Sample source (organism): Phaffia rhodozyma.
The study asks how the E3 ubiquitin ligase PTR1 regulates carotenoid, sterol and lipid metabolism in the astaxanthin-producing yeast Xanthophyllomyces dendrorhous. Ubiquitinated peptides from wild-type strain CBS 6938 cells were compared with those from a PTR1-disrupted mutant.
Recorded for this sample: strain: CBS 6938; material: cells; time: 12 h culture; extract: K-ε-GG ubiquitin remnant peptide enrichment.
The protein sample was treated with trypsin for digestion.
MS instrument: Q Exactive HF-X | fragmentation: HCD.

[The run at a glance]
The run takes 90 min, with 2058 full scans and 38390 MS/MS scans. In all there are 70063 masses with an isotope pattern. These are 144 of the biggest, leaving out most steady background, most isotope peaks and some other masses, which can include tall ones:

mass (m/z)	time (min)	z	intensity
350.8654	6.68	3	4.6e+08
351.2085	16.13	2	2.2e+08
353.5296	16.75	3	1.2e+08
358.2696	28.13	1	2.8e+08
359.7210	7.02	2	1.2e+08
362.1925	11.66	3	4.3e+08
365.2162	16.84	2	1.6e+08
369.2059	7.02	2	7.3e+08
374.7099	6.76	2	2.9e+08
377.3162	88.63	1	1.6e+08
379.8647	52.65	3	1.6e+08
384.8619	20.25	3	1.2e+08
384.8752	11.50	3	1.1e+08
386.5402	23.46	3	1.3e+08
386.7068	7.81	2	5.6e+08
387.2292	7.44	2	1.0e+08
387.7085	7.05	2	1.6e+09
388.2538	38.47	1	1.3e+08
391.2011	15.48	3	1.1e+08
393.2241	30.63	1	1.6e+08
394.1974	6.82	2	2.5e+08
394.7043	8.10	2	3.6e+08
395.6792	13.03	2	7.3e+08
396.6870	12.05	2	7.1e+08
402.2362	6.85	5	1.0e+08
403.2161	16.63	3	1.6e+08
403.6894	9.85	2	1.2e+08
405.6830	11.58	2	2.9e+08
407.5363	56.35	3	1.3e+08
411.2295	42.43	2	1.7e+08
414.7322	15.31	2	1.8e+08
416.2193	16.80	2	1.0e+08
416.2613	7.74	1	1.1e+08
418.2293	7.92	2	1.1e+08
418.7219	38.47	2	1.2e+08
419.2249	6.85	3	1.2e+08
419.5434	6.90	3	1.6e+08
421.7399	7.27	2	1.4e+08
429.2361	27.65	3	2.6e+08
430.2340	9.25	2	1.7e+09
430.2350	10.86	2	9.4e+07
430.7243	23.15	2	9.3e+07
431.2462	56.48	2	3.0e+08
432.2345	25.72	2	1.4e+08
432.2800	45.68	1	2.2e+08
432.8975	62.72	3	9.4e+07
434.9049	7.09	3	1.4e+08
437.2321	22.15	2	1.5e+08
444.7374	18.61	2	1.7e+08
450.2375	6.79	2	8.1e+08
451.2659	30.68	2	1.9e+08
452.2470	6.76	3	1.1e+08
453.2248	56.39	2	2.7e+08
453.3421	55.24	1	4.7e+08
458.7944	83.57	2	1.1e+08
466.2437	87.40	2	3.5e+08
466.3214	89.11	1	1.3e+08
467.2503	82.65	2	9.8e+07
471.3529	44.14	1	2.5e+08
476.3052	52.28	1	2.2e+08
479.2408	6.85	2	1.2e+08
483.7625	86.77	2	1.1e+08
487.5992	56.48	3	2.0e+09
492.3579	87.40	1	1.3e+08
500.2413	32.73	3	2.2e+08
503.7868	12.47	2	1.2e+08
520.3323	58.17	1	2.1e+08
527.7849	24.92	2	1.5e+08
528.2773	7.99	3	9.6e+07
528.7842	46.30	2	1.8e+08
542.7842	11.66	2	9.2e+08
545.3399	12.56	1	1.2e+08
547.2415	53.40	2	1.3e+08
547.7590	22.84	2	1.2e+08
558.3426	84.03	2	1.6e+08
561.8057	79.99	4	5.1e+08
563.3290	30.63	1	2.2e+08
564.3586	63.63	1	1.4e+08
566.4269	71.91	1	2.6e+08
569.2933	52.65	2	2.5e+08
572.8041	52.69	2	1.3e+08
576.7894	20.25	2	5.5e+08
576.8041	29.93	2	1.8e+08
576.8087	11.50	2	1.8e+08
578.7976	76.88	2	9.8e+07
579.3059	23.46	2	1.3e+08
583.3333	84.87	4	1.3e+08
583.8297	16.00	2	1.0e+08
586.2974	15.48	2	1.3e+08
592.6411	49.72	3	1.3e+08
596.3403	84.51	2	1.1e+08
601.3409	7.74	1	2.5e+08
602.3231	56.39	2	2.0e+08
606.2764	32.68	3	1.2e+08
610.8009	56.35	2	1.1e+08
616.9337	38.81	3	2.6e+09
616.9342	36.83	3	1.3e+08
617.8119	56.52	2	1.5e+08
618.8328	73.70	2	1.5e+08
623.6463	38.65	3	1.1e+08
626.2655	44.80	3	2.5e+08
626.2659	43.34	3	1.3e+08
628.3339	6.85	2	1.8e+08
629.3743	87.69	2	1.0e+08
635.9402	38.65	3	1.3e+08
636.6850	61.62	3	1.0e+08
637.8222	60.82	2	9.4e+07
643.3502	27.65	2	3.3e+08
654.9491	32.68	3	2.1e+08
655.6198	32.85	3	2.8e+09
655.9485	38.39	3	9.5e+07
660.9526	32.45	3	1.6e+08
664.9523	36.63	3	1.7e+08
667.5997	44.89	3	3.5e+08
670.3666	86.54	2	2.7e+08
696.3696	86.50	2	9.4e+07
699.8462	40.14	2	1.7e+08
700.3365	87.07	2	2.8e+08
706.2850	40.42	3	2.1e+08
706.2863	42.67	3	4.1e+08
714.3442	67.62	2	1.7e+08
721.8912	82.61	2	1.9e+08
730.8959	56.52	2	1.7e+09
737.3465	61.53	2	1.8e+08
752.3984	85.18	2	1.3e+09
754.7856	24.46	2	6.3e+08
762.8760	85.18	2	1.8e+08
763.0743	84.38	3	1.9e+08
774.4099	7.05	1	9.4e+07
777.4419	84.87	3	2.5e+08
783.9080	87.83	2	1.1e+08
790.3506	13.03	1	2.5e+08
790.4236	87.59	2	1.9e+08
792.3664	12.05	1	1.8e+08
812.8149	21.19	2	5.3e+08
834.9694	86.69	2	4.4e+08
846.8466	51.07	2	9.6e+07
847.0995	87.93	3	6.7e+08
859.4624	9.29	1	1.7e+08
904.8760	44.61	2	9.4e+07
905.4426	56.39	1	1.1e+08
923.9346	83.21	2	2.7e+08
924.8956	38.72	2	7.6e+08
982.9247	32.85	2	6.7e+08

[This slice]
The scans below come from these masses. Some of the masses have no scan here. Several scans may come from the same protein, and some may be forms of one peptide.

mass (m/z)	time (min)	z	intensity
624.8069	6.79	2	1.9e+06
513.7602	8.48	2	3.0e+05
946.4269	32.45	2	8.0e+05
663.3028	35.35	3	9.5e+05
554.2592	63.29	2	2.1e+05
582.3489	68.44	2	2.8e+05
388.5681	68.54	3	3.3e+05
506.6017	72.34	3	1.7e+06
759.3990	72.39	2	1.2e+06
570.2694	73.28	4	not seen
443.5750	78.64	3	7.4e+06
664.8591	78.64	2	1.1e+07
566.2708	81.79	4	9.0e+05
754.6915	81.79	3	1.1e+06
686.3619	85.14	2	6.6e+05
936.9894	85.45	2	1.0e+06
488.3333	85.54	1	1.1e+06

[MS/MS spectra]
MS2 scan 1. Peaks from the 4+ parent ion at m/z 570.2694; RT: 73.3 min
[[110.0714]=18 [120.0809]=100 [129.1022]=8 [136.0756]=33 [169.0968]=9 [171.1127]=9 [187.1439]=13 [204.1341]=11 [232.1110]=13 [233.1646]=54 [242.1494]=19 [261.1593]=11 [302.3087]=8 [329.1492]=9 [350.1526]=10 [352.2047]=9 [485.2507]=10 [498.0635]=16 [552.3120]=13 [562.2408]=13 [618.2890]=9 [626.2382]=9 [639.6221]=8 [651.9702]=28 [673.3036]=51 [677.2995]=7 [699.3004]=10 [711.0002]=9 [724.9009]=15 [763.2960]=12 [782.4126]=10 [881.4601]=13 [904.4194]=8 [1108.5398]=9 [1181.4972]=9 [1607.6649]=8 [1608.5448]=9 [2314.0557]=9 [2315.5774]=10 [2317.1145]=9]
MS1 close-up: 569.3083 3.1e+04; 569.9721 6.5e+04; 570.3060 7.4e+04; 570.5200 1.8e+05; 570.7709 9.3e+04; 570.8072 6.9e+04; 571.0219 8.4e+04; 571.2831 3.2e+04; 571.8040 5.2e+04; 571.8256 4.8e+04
Ions assigned:
110.0714	imm. H
120.0809	imm. F
136.0756	imm. Y
171.1127	int(GI)
233.1646	a2
261.1593	b2
562.2408	y5-CH4SO
626.2382	y5
639.6221	y15+++
673.3036	y16+++
699.3004	y6-CH4SO
711.0002	y17+++
763.2960	y6
Hits: {"FLTGIRPQEYYFHC[+57.0215]M[+15.9949]SGR": "90%"}
From: DNA-directed RNA polymerase subunit (A0A0F7SHN3, Phaffia rhodozyma)

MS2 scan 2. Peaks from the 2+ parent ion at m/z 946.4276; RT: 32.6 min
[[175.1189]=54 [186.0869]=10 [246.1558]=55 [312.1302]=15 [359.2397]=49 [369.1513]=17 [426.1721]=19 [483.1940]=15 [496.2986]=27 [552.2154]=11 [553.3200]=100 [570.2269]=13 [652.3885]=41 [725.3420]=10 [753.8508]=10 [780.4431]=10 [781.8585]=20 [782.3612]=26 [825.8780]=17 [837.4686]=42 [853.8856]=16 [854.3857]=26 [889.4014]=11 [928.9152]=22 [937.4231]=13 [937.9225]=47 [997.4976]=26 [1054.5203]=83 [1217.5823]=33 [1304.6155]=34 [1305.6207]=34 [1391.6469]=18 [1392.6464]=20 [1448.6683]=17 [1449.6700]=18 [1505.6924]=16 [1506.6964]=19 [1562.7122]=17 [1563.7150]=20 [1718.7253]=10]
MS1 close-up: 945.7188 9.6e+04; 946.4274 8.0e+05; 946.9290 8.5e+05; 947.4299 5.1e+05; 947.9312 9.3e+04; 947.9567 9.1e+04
Ions assigned:
175.1189	y1
186.0869	b3
246.1558	y2
312.1302	b5-H2O
369.1513	b6-H2O
426.1721	b7-H2O
781.8585	y15++
782.3612	y15++ iso1
853.8856	y17++
854.3857	y17++ iso1
889.4014	y18++
937.4231	precursor-H2O++
1448.6683	y13
1449.6700	y13 iso1
1505.6924	y14
1506.6964	y14 iso1
1562.7122	y15
1563.7150	y15 iso1
Hits: {"GGAGSGGYPGNSRGGYHNAR": "90%"}
From: non-specific serine/threonine protein kinase (A0A0F7SG22, Phaffia rhodozyma)

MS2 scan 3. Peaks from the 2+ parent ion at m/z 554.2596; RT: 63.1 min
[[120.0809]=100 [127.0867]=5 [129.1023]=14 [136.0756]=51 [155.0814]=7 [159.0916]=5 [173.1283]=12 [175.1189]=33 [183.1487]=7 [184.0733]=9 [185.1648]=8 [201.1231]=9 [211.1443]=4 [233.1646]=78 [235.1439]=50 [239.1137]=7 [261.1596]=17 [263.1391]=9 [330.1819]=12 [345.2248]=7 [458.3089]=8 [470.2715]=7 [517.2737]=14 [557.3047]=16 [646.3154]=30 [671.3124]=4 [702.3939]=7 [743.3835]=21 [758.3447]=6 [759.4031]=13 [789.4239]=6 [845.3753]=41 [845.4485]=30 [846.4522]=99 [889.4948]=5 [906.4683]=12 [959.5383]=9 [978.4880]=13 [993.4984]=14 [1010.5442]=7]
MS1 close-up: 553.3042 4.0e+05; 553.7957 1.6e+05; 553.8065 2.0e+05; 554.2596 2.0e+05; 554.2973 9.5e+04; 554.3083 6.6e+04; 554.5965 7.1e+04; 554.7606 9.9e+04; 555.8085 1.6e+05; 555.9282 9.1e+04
Ions assigned:
120.0809	imm. F
136.0756	imm. Y
175.1189	y1
235.1439	a2
263.1391	b2
671.3124	b6
758.3447	y6
845.3753	y7
Hits: {"YVSSFSFDR": "99%"}
From: DNA-directed RNA polymerase subunit (A0A0F7SHN3, Phaffia rhodozyma)
Probably mixed in: ISFIEAEAAR/2 at m/z 553.80, with b2 201.1231, y5 517.2737, y6 646.3154, y7 759.4031, y8 906.4683, y9 993.4984

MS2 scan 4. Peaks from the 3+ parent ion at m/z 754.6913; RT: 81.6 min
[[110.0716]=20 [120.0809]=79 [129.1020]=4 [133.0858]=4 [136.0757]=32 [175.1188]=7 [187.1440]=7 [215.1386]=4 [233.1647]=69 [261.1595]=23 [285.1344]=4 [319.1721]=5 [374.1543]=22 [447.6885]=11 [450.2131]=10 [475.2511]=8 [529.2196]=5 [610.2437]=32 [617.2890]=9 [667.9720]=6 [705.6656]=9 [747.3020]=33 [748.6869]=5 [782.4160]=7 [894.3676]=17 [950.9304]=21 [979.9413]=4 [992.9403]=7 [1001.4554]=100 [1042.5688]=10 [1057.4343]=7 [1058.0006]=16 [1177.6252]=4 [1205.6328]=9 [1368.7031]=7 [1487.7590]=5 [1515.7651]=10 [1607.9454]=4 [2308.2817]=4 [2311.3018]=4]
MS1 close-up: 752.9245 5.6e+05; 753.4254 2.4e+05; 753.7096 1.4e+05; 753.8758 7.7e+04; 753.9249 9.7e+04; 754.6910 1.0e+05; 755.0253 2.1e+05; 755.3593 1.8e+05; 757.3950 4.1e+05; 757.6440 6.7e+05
Compared with scan 1, the neutral mass is about 16.00 Da lighter. Recurring here: that scan's b2. Moved by the same mass, divided by the ion's charge: scan 1's y5 to 610.2437, y6 to 747.3020, y16+++ to 667.9720, y17+++ to 705.6656.
Ions assigned:
110.0716	imm. H
120.0809	imm. F
136.0757	imm. Y
175.1188	y1
187.1440	int(LT-CO)
215.1386	int(LT)
233.1647	a2
261.1595	b2
285.1344	int(FH)
319.1721	y3
374.1543	y6++
447.6885	y7++
450.2131	y4
529.2196	y8++
610.2437	y5
667.9720	y16+++
705.6656	y17+++
747.3020	y6
748.6869	precursor-H2O+++
894.3676	y7
950.9304	y15++
992.9403	y16-NH3++
1001.4554	y16++
1042.5688	b9
1057.4343	y8
1058.0006	y17++
1205.6328	b10
1368.7031	b11
1487.7590	a12
1515.7651	b12
Hits: {"FLTGIRPQEYYFHC[+57.0215]MSGR": "99%"}
From: DNA-directed RNA polymerase subunit (A0A0F7SHN3, Phaffia rhodozyma)

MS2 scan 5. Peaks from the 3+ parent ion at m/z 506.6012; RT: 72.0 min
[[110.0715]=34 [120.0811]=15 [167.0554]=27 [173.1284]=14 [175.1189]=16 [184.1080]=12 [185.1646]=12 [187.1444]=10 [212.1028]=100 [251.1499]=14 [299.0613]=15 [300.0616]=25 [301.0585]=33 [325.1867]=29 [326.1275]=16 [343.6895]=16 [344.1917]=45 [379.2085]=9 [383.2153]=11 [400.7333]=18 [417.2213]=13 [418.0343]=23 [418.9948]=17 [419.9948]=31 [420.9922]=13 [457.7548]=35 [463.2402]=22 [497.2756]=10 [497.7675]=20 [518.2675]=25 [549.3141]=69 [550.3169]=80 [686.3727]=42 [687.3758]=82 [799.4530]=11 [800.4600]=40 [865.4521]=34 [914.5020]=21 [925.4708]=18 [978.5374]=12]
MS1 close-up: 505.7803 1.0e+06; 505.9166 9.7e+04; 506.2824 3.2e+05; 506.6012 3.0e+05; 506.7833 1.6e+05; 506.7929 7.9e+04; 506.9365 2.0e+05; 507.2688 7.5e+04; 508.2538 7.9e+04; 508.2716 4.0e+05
Ions assigned:
110.0715	imm. H
120.0811	imm. F
175.1189	y1
187.1444	a2
417.2213	y3
518.2675	y4
865.4521	y7
978.5374	y8
Hits: {"LTGMHISFITNQR": "90%"}
From: Mitochondrial/chloroplast ribosomal protein L5/L7 (A0A0F7SUJ2, Phaffia rhodozyma)

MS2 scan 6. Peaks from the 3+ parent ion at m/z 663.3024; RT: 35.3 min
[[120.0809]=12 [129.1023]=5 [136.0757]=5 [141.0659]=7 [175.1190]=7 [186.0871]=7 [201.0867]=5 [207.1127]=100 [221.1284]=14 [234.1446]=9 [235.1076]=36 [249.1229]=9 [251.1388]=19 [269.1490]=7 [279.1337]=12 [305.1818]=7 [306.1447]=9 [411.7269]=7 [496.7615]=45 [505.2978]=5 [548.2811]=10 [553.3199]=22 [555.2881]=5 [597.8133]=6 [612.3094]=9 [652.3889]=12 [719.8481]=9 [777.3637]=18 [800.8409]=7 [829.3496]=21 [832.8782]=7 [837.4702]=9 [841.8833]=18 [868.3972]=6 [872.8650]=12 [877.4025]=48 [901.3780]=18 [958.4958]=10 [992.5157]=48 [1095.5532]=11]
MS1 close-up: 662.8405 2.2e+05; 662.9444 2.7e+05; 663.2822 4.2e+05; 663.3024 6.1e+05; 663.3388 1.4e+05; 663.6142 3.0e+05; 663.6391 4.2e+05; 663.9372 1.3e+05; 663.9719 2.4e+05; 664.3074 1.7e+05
Ions assigned:
120.0809	imm. F
129.1023	y1-H2O
201.0867	int(AE)
207.1127	a2
234.1446	y2
235.1076	b2
305.1818	y3
306.1447	b3
505.2978	y5
548.2811	y11++
597.8133	y12++
719.8481	y14++
777.3637	y15++
832.8782	y16-H2O++
841.8833	y16++
868.3972	y17-H2O++
877.4025	y17++
958.4958	y10
1095.5532	y11
Hits: {"SFAEDDEVHSSHAASLASK": "99%"}
From: Zuotin and related molecular chaperones (DnaJ superfamily), contains DNA-binding domains (A0A0F7SL72, Phaffia rhodozyma)

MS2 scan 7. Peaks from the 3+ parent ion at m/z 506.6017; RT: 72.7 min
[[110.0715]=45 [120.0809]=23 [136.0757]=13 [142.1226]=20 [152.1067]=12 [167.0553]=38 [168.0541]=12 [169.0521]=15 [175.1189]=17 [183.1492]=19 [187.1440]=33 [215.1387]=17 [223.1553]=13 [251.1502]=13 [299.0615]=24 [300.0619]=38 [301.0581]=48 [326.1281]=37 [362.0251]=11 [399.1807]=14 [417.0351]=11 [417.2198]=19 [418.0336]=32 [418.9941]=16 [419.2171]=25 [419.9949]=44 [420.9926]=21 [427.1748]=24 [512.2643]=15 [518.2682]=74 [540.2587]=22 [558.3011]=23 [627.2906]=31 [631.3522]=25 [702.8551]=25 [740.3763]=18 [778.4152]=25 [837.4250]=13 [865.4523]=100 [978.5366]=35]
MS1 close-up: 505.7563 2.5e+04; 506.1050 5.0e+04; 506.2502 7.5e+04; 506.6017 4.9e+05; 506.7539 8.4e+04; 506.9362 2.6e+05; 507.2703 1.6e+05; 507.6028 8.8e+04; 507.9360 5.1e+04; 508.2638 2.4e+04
Same precursor as scan 5. The peaks in common include scan 5's y1, y3, y4, y7 and y8.
Ions assigned:
110.0715	imm. H
120.0809	imm. F
175.1189	y1
187.1440	a2
215.1387	b2
223.1553	int(HI-CO)
251.1502	int(HI)
326.1281	int(GMH)
417.2198	y3
427.1748	int(TGMH)
512.2643	a5
518.2682	y4
540.2587	b5
558.3011	y9++
631.3522	y5
702.8551	y12++
740.3763	b7
778.4152	y6
865.4523	y7
978.5366	y8
Hits: {"LTGMHISFITNQR": "99%"}
From: Mitochondrial/chloroplast ribosomal protein L5/L7 (A0A0F7SUJ2, Phaffia rhodozyma)

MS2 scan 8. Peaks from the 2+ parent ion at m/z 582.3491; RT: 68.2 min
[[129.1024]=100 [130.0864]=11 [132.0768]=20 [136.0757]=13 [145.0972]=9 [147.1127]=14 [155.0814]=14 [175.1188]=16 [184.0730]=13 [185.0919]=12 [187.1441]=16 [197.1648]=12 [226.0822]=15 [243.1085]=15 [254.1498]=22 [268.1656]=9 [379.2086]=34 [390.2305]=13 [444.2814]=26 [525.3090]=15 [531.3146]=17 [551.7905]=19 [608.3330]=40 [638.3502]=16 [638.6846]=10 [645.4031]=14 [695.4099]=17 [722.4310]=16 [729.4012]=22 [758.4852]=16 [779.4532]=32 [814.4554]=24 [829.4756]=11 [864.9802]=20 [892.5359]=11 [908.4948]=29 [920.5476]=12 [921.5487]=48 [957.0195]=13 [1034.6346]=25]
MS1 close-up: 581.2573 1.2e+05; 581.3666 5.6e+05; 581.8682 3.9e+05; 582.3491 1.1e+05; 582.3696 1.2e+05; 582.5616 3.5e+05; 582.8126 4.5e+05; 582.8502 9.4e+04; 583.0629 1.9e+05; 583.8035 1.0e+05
Ions assigned:
175.1188	y1
254.1498	b3-H2O
390.2305	y7++
722.4310	y6
779.4532	y7
892.5359	y8
Hits: {"ASLLGPLHSLR": "90%"}
From: Mitochondrial/chloroplast ribosomal protein L5/L7 (A0A0F7SUJ2, Phaffia rhodozyma)

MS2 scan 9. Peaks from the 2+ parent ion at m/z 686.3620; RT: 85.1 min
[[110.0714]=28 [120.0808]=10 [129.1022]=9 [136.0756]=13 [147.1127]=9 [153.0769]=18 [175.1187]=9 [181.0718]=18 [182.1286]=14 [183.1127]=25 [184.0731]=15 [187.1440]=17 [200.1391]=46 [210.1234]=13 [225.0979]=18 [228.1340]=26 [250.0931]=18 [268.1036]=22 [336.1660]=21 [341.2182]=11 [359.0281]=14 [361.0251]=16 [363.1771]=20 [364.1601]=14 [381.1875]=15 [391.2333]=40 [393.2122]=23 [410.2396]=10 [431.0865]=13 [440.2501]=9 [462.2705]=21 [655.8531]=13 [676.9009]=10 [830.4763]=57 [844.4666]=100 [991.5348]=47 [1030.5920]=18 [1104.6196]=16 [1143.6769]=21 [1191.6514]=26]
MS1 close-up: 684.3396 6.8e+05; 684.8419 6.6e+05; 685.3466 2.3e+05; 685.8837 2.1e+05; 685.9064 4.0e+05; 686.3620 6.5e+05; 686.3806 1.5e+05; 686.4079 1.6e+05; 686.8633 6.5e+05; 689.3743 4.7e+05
Ions assigned:
110.0714	imm. H
120.0808	imm. F
153.0769	a1
175.1187	y1
181.0718	b1
250.0931	b2-H2O
268.1036	b2
363.1771	b3-H2O
381.1875	b3
844.4666	y8
991.5348	y9
1104.6196	y10
1191.6514	y11
Hits: {"[+43.0058]-HSIFPAGPSFIR": "40%", "something else": "60%"}
From: Zuotin and related molecular chaperones (DnaJ superfamily), contains DNA-binding domains (A0A0F7SL72, Phaffia rhodozyma), if the peptide is right

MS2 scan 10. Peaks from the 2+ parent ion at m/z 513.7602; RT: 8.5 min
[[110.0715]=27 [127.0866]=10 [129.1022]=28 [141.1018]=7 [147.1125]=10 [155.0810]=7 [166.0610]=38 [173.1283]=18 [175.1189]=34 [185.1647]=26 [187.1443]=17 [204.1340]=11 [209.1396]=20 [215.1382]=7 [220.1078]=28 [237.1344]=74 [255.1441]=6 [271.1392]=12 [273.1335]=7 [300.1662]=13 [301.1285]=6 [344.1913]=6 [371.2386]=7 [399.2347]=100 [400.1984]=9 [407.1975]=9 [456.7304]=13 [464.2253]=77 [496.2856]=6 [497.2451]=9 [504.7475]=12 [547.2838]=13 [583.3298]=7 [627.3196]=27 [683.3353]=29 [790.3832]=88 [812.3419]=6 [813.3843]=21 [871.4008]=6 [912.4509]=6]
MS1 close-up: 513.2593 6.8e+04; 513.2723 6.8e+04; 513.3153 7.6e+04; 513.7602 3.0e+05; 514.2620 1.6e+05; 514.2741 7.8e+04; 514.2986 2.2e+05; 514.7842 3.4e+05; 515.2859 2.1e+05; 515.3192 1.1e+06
Ions assigned:
110.0715	imm. H
175.1189	y1
209.1396	a2
237.1344	b2
273.1335	int(HY-CO)
301.1285	int(HY)
400.1984	b3
464.2253	y7++
627.3196	y5
790.3832	y6
Hits: {"VHYDHTVR": "98%"}
From: DNA-directed RNA polymerase subunit (A0A0F7SHN3, Phaffia rhodozyma)

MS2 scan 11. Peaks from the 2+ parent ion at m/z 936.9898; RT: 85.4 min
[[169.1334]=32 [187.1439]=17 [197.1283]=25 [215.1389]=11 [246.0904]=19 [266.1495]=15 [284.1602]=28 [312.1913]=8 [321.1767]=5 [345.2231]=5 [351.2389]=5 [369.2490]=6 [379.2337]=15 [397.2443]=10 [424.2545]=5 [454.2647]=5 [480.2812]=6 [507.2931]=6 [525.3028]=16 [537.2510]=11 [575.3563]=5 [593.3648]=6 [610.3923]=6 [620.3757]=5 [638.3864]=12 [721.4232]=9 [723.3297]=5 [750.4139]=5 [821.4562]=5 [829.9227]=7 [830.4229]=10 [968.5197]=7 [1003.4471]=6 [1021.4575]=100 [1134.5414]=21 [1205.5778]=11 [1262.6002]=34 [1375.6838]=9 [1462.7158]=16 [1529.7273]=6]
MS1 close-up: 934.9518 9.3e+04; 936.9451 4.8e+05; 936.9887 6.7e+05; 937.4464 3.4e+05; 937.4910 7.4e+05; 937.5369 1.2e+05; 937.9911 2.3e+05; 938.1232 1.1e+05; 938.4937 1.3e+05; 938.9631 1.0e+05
Ions assigned:
187.1439	a2
197.1283	b2-H2O
215.1389	b2
266.1495	int(PVS-H2O)
284.1602	int(PVS)
312.1913	b3
321.1767	y3
397.2443	int(LPVS)
454.2647	int(PVSLG)
480.2812	b5-H2O
525.3028	int(PVSLGA)
537.2510	y5
593.3648	b6-H2O
721.4232	b8-H2O
723.3297	y6
829.9227	y16++
830.4229	y16++ iso1
1003.4471	y9-H2O
1021.4575	y9
1134.5414	y10
1205.5778	y11
1262.6002	y12
1375.6838	y13
1462.7158	y14
Hits: {"TLPVSLGALPSNWSESSK": "99%"}
From: Zuotin and related molecular chaperones (DnaJ superfamily), contains DNA-binding domains (A0A0F7SL72, Phaffia rhodozyma)

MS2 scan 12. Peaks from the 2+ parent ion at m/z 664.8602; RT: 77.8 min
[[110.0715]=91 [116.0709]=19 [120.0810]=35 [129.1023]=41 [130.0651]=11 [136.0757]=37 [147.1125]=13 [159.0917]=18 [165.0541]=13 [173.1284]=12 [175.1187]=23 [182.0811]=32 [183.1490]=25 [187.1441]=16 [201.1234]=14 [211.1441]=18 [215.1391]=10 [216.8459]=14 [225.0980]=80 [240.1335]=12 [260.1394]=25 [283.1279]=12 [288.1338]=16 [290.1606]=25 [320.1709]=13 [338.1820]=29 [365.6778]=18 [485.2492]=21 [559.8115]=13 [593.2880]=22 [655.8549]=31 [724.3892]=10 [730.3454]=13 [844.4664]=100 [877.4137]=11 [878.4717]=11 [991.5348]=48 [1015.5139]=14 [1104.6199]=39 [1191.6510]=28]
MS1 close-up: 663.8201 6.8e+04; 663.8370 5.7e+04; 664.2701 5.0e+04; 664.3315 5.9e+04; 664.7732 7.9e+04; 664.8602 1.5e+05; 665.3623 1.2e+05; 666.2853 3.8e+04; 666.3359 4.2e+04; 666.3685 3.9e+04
Ions assigned:
110.0715	imm. H
120.0810	imm. F
173.1284	int(SI-CO)
175.1187	y1
201.1234	int(SI)
225.0980	b2
320.1709	b3-H2O
338.1820	b3
485.2492	b4
655.8549	precursor-H2O++
844.4664	y8
991.5348	y9
1104.6199	y10
1191.6510	y11
Hits: {"HSIFPAGPSFIR": "90%"}
From: Zuotin and related molecular chaperones (DnaJ superfamily), contains DNA-binding domains (A0A0F7SL72, Phaffia rhodozyma)

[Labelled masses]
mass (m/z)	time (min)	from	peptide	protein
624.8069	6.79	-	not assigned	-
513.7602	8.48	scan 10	VHYDHTVR	DNA-directed RNA polymerase subunit (A0A0F7SHN3)
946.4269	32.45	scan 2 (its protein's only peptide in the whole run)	GGAGSGGYPGNSRGGYHNAR	non-specific serine/threonine protein kinase (A0A0F7SG22) (rests on one peptide)
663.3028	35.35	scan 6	SFAEDDEVHSSHAASLASK	Zuotin and related molecular chaperones (DnaJ superfamily), contains DNA-binding domains (A0A0F7SL72)
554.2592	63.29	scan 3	YVSSFSFDR	DNA-directed RNA polymerase subunit (A0A0F7SHN3)
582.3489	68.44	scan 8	ASLLGPLHSLR	Mitochondrial/chloroplast ribosomal protein L5/L7 (A0A0F7SUJ2)
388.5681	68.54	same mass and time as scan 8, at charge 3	ASLLGPLHSLR	Mitochondrial/chloroplast ribosomal protein L5/L7 (A0A0F7SUJ2)
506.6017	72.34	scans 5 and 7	LTGMHISFITNQR	Mitochondrial/chloroplast ribosomal protein L5/L7 (A0A0F7SUJ2)
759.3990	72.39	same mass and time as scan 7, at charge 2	LTGMHISFITNQR	Mitochondrial/chloroplast ribosomal protein L5/L7 (A0A0F7SUJ2)
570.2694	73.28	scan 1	FLTGIRPQEYYFHC[+57.0215]M[+15.9949]SGR	DNA-directed RNA polymerase subunit (A0A0F7SHN3)
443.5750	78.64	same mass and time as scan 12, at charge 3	HSIFPAGPSFIR	Zuotin and related molecular chaperones (DnaJ superfamily), contains DNA-binding domains (A0A0F7SL72)
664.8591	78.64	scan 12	HSIFPAGPSFIR	Zuotin and related molecular chaperones (DnaJ superfamily), contains DNA-binding domains (A0A0F7SL72)
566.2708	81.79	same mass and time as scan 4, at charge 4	FLTGIRPQEYYFHC[+57.0215]MSGR	DNA-directed RNA polymerase subunit (A0A0F7SHN3)
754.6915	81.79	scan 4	FLTGIRPQEYYFHC[+57.0215]MSGR	DNA-directed RNA polymerase subunit (A0A0F7SHN3)
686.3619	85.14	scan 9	[+43.0058]-HSIFPAGPSFIR (only a guess)	Zuotin and related molecular chaperones (DnaJ superfamily), contains DNA-binding domains (A0A0F7SL72), if the peptide is right
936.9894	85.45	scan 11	TLPVSLGALPSNWSESSK	Zuotin and related molecular chaperones (DnaJ superfamily), contains DNA-binding domains (A0A0F7SL72)
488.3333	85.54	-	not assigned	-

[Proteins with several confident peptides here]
- Scans 1, 3, 4 and 10: 3 peptides of DNA-directed RNA polymerase subunit (A0A0F7SHN3, Phaffia rhodozyma). These scans cover residues 1053-1070, 1099-1106 and 1531-1539 of its 1752 residues.
- Scans 5, 7 and 8: 2 peptides of Mitochondrial/chloroplast ribosomal protein L5/L7 (A0A0F7SUJ2, Phaffia rhodozyma). These scans cover residues 236-246 and 362-374 of its 414 residues.
- Scans 6, 11 and 12: 3 peptides of Zuotin and related molecular chaperones (DnaJ superfamily), contains DNA-binding domains (A0A0F7SL72, Phaffia rhodozyma). These scans cover residues 6-23, 34-45 and 55-73 of its 474 residues. Scan 9 may belong here too.